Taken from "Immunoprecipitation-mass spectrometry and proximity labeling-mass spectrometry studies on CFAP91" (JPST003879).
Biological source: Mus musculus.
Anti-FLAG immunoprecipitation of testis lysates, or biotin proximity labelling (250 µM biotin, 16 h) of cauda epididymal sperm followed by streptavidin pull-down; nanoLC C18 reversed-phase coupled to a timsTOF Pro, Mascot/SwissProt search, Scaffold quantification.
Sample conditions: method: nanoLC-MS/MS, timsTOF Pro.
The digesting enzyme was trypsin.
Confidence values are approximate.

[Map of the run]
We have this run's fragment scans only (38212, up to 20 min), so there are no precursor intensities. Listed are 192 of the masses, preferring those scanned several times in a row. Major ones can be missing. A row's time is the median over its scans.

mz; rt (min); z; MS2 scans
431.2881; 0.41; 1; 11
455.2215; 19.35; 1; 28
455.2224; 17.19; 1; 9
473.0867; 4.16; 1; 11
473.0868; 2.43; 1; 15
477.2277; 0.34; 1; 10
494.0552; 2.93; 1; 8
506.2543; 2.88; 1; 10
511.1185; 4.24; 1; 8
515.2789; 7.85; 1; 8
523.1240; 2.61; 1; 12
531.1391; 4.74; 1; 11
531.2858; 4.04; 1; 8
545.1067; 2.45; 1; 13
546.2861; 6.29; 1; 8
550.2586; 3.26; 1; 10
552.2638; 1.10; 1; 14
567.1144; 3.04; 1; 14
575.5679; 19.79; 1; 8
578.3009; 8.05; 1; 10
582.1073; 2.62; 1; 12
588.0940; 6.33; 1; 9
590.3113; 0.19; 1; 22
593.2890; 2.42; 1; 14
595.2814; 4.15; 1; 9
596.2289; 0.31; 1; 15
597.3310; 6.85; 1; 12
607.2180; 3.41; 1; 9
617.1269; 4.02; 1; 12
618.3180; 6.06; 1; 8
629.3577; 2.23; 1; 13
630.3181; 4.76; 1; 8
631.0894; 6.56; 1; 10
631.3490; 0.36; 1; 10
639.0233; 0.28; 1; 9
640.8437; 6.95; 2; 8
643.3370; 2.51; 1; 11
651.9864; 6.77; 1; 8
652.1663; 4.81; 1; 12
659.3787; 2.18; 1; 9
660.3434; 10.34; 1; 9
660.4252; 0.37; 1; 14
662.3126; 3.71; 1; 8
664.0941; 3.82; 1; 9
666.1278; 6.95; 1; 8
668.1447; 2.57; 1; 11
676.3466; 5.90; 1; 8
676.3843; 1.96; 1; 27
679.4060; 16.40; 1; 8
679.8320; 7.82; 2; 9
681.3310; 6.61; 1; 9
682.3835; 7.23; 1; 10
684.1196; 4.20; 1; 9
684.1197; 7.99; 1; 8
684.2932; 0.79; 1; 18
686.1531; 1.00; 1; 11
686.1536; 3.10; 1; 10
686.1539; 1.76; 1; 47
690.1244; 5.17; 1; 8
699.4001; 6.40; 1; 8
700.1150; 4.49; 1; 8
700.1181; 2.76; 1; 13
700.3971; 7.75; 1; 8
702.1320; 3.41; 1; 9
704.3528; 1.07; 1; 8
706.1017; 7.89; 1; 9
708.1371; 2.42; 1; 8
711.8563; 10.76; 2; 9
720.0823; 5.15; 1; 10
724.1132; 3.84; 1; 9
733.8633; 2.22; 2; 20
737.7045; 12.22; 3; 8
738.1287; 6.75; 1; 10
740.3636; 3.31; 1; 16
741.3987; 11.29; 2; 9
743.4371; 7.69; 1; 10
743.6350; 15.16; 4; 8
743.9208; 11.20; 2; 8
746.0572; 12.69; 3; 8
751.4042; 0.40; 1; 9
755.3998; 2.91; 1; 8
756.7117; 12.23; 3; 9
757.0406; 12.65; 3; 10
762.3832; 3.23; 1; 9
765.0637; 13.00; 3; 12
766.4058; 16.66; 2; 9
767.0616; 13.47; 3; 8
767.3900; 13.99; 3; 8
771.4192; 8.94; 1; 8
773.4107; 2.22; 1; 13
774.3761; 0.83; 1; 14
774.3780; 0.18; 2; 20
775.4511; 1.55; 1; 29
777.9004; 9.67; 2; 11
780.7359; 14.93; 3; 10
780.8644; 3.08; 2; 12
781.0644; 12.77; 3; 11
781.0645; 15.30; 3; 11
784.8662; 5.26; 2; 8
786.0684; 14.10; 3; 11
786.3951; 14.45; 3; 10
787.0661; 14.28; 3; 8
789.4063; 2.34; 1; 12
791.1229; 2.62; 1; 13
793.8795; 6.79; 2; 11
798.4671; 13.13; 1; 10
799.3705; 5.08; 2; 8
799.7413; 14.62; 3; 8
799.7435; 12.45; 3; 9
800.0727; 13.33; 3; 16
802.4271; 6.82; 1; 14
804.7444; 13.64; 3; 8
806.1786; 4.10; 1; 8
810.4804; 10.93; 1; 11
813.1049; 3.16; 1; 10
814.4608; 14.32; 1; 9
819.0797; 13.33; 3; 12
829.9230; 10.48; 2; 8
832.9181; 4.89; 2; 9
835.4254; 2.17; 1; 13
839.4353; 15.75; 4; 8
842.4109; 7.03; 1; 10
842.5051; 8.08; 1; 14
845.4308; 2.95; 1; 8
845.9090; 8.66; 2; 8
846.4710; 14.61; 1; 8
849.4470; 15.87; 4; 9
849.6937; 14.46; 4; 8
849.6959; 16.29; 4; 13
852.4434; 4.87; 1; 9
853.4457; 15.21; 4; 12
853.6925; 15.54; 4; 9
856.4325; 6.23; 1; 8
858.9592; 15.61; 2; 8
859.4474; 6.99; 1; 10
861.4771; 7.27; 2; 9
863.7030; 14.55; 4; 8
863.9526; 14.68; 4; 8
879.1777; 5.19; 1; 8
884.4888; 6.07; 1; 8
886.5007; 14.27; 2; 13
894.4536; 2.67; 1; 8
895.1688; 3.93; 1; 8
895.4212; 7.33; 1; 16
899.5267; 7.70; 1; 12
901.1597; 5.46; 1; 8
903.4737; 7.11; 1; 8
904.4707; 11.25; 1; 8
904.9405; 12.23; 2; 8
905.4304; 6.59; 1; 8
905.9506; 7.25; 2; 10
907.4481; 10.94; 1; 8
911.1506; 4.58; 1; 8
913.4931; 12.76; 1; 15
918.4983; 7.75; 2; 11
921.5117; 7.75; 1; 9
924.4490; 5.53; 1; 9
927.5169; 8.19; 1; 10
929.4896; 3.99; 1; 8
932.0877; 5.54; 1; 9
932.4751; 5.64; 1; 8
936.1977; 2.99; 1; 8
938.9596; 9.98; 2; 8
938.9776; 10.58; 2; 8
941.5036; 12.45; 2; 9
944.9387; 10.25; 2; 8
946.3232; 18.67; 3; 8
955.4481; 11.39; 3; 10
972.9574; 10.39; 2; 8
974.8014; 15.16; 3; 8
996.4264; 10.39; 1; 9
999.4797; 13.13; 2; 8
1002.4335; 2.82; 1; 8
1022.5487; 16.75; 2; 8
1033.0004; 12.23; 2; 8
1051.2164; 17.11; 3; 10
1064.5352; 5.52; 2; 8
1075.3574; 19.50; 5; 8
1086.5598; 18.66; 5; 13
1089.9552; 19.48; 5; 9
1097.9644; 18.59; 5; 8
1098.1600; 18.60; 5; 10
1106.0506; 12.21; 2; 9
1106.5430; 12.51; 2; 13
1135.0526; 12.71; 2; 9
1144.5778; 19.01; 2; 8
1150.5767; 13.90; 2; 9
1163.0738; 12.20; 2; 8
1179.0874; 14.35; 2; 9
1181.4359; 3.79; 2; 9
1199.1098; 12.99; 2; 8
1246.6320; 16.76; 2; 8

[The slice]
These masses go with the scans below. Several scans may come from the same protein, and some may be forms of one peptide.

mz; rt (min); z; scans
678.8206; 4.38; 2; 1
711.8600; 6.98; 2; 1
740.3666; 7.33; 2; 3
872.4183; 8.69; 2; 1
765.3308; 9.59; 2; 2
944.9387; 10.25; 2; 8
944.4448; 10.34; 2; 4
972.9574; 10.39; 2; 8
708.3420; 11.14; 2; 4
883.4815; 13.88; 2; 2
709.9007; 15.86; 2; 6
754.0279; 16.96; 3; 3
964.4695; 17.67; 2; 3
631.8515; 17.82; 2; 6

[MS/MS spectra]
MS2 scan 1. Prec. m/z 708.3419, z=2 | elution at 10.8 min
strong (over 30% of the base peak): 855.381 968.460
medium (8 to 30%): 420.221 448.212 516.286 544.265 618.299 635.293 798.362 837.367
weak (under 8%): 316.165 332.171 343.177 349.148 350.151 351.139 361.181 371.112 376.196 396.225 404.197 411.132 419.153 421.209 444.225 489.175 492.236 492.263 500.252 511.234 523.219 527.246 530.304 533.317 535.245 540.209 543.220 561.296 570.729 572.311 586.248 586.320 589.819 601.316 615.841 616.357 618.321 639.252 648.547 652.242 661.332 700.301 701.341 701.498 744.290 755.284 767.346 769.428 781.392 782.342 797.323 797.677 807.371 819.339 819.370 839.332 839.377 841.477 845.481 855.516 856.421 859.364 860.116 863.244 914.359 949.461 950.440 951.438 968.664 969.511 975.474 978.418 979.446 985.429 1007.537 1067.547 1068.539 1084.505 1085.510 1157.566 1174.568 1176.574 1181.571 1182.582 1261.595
Rank 1: SFNVLGYTNSEGK 99%
Source protein: Cilia- and flagella-associated protein 251 (Cfap251, E9Q743)
Explained peaks: 855.38 [y8], 968.46 [y9], 798.36 [y7], 837.37 [y8-H2O], 635.29 [y6], 448.21 [b4], 544.27 [b5-NH3], 420.22 [a4], 951.44 [y9-NH3], 1067.55 [y10], 561.30 [b5], 361.18 [int(FNV)], 349.15 [b3], 1182.58 [y11 M+1], 1181.57 [y11], 781.39 [b7], 950.44 [y9-H2O], 618.32 [b6], 979.45 [b9-NH3]

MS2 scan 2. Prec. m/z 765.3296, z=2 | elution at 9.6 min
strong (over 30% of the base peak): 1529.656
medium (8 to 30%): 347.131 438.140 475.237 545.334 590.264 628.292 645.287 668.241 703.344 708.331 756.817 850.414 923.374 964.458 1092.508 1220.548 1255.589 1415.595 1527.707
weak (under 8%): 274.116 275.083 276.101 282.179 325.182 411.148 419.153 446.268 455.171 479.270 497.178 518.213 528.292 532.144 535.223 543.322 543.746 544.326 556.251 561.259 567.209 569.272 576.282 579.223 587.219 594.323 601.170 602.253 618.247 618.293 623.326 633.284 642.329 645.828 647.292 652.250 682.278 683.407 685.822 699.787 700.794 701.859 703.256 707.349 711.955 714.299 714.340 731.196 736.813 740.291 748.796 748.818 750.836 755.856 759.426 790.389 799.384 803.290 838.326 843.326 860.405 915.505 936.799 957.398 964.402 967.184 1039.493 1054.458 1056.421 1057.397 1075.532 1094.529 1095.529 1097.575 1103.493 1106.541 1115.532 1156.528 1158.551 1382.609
Rank 1: NC(+57.02)YQNFLDYHR 99%
Source protein: Cytochrome c oxidase subunit 6B2 (Cox6b2, Q80ZN9)
Explained peaks: 1529.66 [p], 1415.60 [y10], 964.46 [y7], 1255.59 [y9], 438.14 [b3], 1092.51 [y8], 850.41 [y6], 590.26 [y4], 756.82 [p-NH3 2+], 703.34 [y5], 628.29 [y9 2+], 923.37 [b7-NH3], 475.24 [y3], 275.08 [b2], 699.79 [y10-NH3 2+]

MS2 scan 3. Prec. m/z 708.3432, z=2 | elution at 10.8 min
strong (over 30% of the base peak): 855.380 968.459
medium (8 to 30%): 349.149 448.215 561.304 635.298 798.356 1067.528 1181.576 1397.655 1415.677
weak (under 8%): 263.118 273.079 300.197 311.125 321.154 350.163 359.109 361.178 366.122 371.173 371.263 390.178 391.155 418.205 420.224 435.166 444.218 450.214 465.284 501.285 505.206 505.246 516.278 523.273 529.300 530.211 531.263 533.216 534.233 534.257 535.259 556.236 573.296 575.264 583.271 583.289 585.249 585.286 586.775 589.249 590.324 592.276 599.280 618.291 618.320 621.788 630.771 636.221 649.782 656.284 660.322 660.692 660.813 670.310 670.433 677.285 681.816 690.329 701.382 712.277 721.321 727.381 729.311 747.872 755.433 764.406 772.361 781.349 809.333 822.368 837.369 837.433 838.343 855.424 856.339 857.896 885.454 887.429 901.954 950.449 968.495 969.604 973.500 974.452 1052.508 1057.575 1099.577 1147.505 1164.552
Same precursor as scan 1 and at about the same time. The peaks in common include that scan's b5, b6, y6, y7, y8, y9, y10 and y11.
Rank 1: SFNVLGYTNSEGK 99%
Source protein: Cilia- and flagella-associated protein 251 (Cfap251, E9Q743)
Explained peaks: 855.38 [y8], 968.46 [y9], 349.15 [b3], 798.36 [y7], 1181.58 [y11], 448.22 [b4], 1067.53 [y10], 635.30 [y6], 561.30 [b5], 1415.68 [p], 618.32 [b6], 420.22 [a4], 838.34 [y8-NH3], 837.37 [y8-H2O], 781.35 [y7-NH3], 1164.55 [y11-NH3], 321.15 [a3], 950.45 [y9-H2O], 534.26 [y5], 590.32 [a6]

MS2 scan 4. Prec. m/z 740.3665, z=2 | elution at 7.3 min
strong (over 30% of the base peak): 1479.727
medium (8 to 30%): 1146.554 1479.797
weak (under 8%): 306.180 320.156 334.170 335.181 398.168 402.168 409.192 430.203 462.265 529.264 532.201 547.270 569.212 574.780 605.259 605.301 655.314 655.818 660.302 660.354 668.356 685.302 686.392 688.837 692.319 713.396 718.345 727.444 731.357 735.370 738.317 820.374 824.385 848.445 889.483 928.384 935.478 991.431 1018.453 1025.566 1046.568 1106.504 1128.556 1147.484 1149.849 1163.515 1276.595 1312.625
Rank 1: (+57.02)-LYKDDQLLDDGK 85% / another sequence or form 15%
Source protein: Elongin-B (Elob, P62869)
Explained peaks: 1479.73 [p], 1146.55 [y10], 547.27 [y5], 660.35 [y6], 306.18 [a2], 1046.57 [b8], 820.37 [b6], 692.32 [b5], 655.31 [y11 2+], 1276.60 [b10], 334.17 [b2], 529.26 [y5-H2O], 731.36 [p-H2O 2+], 1128.56 [y10-H2O], 462.27 [b3], 1018.45 [y9]

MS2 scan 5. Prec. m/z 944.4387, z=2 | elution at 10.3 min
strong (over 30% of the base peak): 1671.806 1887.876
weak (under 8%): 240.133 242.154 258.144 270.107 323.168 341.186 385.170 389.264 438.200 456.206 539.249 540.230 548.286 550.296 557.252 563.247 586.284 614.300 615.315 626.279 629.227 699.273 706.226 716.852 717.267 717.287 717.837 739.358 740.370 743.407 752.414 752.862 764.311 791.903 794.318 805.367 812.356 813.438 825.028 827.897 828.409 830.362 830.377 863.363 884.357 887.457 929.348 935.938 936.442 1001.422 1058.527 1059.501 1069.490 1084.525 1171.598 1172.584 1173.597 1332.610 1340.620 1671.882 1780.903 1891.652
Rank 1: SEPAATC(+57.02)INGPEIC(+57.02)LQK 90%
Source protein: Cilia- and flagella-associated protein 251 (Cfap251, E9Q743)
Explained peaks: 1887.88 [p], 1671.81 [y15], 456.21 [b5], 936.44 [p-NH3 2+ M+1], 887.46 [y7], 935.94 [p-NH3 2+], 1058.53 [y9], 830.38 [b8], 557.25 [b6], 385.17 [b4], 548.29 [y4], 812.36 [b8-H2O], 827.90 [y15-NH3 2+], 699.27 [b7-H2O], 716.85 [y12 2+], 240.13 [int(PAA)], 1171.60 [y10], 1340.62 [b13], 717.29 [b7], 258.14 [y2-NH3], 438.20 [b5-H2O], 1001.42 [b10], 539.25 [b6-H2O]

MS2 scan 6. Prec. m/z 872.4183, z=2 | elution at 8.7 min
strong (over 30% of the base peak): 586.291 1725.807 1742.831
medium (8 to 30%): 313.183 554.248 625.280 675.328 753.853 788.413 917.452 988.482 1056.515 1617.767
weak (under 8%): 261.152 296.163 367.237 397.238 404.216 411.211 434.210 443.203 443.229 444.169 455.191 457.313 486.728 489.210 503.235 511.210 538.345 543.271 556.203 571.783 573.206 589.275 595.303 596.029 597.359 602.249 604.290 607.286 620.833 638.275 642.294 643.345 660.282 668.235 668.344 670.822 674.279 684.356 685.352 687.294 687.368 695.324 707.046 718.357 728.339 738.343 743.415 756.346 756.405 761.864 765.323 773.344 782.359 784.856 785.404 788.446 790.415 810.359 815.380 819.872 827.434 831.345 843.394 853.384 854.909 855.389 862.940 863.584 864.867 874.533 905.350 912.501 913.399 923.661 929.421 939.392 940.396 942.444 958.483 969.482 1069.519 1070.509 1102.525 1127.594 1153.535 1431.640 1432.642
Rank 1: QALEEANAELAEAQEK 99%
Source protein: Dynein axonemal heavy chain 17 (Dnah17, Q69Z23)
Explained peaks: 586.29 [y5-H2O], 917.45 [y8], 988.48 [y9], 675.33 [y6], 554.25 [b5-NH3], 625.28 [b6-NH3], 788.41 [y7], 313.18 [b3], 1102.53 [y10], 810.36 [b8-NH3], 1069.52 [b10], 1432.64 [y13 M+1], 296.16 [b3-NH3], 604.29 [y5], 756.35 [b7], 444.17 [int(EEAN)], 738.34 [b7-H2O], 939.39 [b9-NH3], 1431.64 [y13], 642.29 [b6], 404.22 [y3]

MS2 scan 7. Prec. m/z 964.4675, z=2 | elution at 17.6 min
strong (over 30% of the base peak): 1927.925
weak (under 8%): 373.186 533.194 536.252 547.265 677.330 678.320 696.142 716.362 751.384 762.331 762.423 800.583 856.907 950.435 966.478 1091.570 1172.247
Rank 1: (-17.03)-QVSEHIC(+57.02)LSELPFVMR 90%
Source protein: Cilia- and flagella-associated protein 251 (Cfap251, E9Q743)
Explained peaks: 1927.93 [p], 677.33 [b6], 762.42 [y6], 751.38 [y12 2+], 950.44 [b8], 1091.57 [y9]

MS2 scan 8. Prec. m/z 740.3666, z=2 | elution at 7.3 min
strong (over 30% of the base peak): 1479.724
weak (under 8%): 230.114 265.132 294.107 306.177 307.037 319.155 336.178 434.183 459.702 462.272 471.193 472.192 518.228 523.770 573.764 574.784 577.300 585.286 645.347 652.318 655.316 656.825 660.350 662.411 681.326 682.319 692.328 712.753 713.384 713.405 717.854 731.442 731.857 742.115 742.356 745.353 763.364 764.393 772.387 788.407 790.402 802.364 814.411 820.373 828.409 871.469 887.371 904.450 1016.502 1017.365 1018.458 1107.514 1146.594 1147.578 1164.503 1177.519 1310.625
The same precursor as scan 4 and at about the same time. Recurring here: that scan's b3, b5, b6, y6, y9 and y11 2+.
Rank 1: (+57.02)-LYKDDQLLDDGK 85% / another sequence or form 15%
Source protein: Elongin-B (Elob, P62869)
Explained peaks: 1479.72 [p], 434.18 [y4], 660.35 [y6], 655.32 [y11 2+], 788.41 [y7], 577.30 [b4], 820.37 [b6], 692.33 [b5], 731.86 [p-NH3 2+], 523.77 [b8 2+], 1018.46 [y9], 306.18 [a2], 462.27 [b3], 802.36 [b6-H2O], 319.16 [y3]

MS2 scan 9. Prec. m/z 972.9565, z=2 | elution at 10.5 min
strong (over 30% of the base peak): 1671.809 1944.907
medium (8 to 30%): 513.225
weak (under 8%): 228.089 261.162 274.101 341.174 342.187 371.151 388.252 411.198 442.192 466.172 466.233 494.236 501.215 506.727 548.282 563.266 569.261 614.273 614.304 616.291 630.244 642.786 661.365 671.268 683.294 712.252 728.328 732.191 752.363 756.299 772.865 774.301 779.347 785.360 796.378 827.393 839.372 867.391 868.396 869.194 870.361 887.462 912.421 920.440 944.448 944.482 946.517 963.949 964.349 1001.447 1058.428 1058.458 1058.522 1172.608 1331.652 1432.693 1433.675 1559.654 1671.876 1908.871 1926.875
Compared with scan 5, the neutral mass is about 57.04 Da heavier. The peaks in common include that scan's y4, y7, y9 and y15. Moved by the same mass: that scan's b6 to 614.27, b10 to 1058.46.
Rank 1: (+57.02)-SEPAATC(+57.02)INGPEIC(+57.02)LQK 70% / another sequence or form 30%
Source protein: Cilia- and flagella-associated protein 251 (Cfap251, E9Q743), if the peptide is right
Explained peaks: 1671.81 [y15], 1944.91 [p], 513.23 [b5], 944.48 [y8], 887.46 [y7], 1058.52 [y9], 548.28 [y4], 614.27 [b6], 1058.46 [b10], 661.37 [y5], 1331.65 [y11], 827.39 [y15-H2O 2+], 274.10 [b2], 963.95 [p-H2O 2+], 1432.69 [y12], 752.36 [y13 2+], 388.25 [y3], 371.15 [b3], 756.30 [b7-H2O], 442.19 [b4], 774.30 [b7]

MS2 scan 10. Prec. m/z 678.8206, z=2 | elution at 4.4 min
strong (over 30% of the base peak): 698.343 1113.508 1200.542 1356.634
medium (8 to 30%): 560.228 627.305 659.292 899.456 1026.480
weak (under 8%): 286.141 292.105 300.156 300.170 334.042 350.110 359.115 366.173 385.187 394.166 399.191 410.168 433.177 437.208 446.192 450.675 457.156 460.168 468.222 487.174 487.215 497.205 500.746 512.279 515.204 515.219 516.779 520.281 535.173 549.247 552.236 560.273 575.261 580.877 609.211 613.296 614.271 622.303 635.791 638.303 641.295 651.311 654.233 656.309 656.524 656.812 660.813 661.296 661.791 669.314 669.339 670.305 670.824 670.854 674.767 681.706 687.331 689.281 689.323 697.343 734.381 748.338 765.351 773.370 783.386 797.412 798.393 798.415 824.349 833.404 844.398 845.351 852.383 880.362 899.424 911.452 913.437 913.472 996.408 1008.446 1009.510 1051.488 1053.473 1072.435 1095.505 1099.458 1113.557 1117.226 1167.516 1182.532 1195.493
Rank 1: (+57.02)-VSSDNVADLHDK 85% / another sequence or form 15%
Source protein: Proteasome subunit beta type-5 (Psmb5, O55234)
Explained peaks: 1356.63 [p], 1200.54 [y11], 698.34 [y6], 1113.51 [y10], 627.31 [y5], 1026.48 [y9], 659.29 [b6], 560.23 [b5], 512.28 [y4], 670.31 [p-NH3 2+], 911.45 [y8], 845.35 [b8], 1182.53 [y11-H2O], 366.17 [int(DLH)], 399.19 [y3], 300.16 [int(ADL)], 1095.51 [b10], 437.21 [int(ADLH)], 797.41 [y7]

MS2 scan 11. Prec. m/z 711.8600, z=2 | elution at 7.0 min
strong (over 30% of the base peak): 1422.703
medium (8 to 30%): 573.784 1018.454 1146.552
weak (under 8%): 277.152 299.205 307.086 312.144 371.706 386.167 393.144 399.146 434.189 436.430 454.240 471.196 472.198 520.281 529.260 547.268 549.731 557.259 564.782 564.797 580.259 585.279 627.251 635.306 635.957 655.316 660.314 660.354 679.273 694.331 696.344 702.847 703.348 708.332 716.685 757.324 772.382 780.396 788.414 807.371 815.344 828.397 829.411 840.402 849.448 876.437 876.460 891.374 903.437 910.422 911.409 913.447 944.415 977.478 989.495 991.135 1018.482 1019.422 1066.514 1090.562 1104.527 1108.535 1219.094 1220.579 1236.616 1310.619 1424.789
Relative to scan 4, the neutral mass is about 57.01 Da lighter. Shared peaks include that scan's y5, y6, y10 and y11 2+. Moved by the same mass: scan 4's b2 to 277.15, b5 to 635.31.
Rank 1: LYKDDQLLDDGK 99%
Source protein: Elongin-B (Elob, P62869)
Explained peaks: 1422.70 [p], 573.78 [y10 2+], 1146.55 [y10], 1018.48 [y9], 547.27 [y5], 903.44 [y8], 660.35 [y6], 434.19 [y4], 703.35 [p-NH3 2+], 876.44 [b7], 655.32 [y11 2+], 702.85 [p-H2O 2+], 788.41 [y7], 277.15 [b2], 564.78 [y10-H2O 2+], 635.31 [b5], 520.28 [b4], 529.26 [y5-H2O]

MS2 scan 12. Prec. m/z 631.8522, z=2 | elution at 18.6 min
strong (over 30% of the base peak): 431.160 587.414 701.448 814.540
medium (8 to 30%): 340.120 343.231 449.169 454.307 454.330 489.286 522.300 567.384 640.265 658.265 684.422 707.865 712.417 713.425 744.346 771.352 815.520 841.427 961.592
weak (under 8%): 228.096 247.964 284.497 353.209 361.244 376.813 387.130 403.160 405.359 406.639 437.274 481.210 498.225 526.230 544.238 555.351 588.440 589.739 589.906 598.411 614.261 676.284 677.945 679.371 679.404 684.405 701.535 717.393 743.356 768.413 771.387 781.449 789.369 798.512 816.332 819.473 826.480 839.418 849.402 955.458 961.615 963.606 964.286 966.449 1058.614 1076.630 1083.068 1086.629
Rank 1: (+57.02)-EDFLNLLLTK 70% / E(+57.02)DFLNLLLTK 15% / another sequence or form 15%
The fragments leave the site open.
Source protein: Cilia- and flagella-associated protein 251 (Cfap251, E9Q743)
Explained peaks (first sequence): 701.45 [y6], 587.41 [y5], 814.54 [y7], 431.16 [b3-H2O], 684.42 [y6-NH3], 343.23 [y3-H2O], 449.17 [b3], 771.35 [b6-H2O], 1058.61 [y9-H2O], 789.37 [b6], 544.24 [b4-H2O], 961.62 [y8], 361.24 [y3], 1076.63 [y9], 676.28 [b5]

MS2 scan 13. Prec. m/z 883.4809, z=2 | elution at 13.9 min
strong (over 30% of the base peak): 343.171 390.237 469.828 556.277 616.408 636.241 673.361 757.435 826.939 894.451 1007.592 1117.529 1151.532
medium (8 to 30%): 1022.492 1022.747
Rank 1: LLYLLQQETSSTELK 90%
Source protein: Armadillo repeat-containing protein 8 (Armc8, Q9DBR3)
Explained peaks: 616.41 [b5], 826.94 [y14 2+], 390.24 [b3], 894.45 [y8], 1022.49 [y9]

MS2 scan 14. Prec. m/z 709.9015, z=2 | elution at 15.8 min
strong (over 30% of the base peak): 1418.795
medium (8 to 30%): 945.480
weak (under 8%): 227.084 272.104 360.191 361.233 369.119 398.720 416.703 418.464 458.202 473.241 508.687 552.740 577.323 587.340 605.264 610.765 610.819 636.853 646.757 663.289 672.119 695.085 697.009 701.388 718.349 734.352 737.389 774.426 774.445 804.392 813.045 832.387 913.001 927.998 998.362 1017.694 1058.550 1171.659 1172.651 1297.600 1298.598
Rank 1: (+57.02)-REDFLNLLLTK 35% / RED(+57.02)FLNLLLTK 20% / RE(+57.02)DFLNLLLTK 15% / another sequence or form 30%
The fragments leave the site open.
Source protein: Cilia- and flagella-associated protein 251 (Cfap251, E9Q743), if the peptide is right
Explained peaks (first sequence): 1418.80 [p], 945.48 [b7], 1058.55 [b8], 832.39 [b6], 701.39 [p-NH3 2+], 473.24 [b7 2+], 1171.66 [b9], 458.20 [b3], 636.85 [b10 2+], 605.26 [b4], 577.32 [b9-H2O 2+], 718.35 [b5], 416.70 [b6 2+]

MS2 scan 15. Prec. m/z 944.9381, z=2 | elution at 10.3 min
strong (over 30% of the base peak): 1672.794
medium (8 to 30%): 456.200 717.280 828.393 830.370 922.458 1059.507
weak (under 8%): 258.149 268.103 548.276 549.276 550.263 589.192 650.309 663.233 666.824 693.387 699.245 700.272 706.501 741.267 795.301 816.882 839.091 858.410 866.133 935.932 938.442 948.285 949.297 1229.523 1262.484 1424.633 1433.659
Against scan 5, this peptide measures about 1.00 Da heavier. Recurring here: that scan's b5, b7, b8 and y4. Moved by the same mass: scan 5's y9 to 1059.51, y15 to 1672.79.
Rank 1: SEPAATC(+57.02)IN(+0.98)GPEIC(+57.02)LQK 80% / SEPAATC(+57.02)INGPEIC(+57.02)LQ(+0.98)K 5% / another sequence or form 15%
The fragments leave the site open.
Source protein: Cilia- and flagella-associated protein 251 (Cfap251, E9Q743)
Explained peaks (first sequence): 1672.79 [y15], 1059.51 [y9], 456.20 [b5], 717.28 [b7], 830.37 [b8], 828.39 [y15-NH3 2+], 258.15 [y2-NH3], 666.82 [y11 2+], 935.93 [p-H2O 2+], 548.28 [y4], 1433.66 [y12]

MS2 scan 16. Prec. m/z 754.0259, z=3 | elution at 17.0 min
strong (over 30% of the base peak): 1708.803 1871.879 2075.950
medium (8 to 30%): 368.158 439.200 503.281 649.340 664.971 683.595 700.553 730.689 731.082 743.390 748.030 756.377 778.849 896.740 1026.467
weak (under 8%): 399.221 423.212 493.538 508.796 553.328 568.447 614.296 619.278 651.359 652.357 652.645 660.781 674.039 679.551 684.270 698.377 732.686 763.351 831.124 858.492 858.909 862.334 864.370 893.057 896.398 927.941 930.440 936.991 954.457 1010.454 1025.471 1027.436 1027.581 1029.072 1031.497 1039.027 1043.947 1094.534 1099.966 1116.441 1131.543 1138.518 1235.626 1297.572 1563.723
Rank 1: AIGFYPSEEKIEDMFNEIK 90%
Source protein: Cilia- and flagella-associated protein 251 (Cfap251, E9Q743)
Explained peaks: 2075.95 [y17], 1708.80 [y14], 1871.88 [b16], 368.16 [int(GFY)], 649.34 [b6], 748.03 [p-H2O 3+], 503.28 [y4], 1026.47 [y8 M+1], 1025.47 [y8], 927.94 [y15-NH3 2+], 1235.63 [b11]

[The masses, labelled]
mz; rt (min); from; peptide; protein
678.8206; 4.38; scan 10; (+57.02)-VSSDNVADLHDK; Psmb5
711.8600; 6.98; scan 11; LYKDDQLLDDGK; Elob
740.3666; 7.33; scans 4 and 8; (+57.02)-LYKDDQLLDDGK; Elob
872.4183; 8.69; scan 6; QALEEANAELAEAQEK; Dnah17
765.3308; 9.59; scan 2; NC(+57.02)YQNFLDYHR; Cox6b2
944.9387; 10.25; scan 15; SEPAATC(+57.02)IN(+0.98)GPEIC(+57.02)LQK (site uncertain); Cfap251
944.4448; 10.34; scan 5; SEPAATC(+57.02)INGPEIC(+57.02)LQK; Cfap251
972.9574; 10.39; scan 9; (+57.02)-SEPAATC(+57.02)INGPEIC(+57.02)LQK (uncertain); Cfap251, if the peptide is right
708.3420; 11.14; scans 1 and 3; SFNVLGYTNSEGK; Cfap251
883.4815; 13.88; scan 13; LLYLLQQETSSTELK; Armc8
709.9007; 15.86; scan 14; (+57.02)-REDFLNLLLTK (only a guess); Cfap251, if the peptide is right
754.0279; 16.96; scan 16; AIGFYPSEEKIEDMFNEIK; Cfap251
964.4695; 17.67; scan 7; (-17.03)-QVSEHIC(+57.02)LSELPFVMR; Cfap251
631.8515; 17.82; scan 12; (+57.02)-EDFLNLLLTK (site uncertain); Cfap251

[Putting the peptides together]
- Scans 1, 3, 5, 7, 12, 15 and 16: 5 peptides of Cilia- and flagella-associated protein 251 (Cfap251, E9Q743). These scans cover residues 1127-1161, 1201-1213, 1219-1228 and 1254-1270 of its 1299 residues. Scans 9 and 14 may belong here too.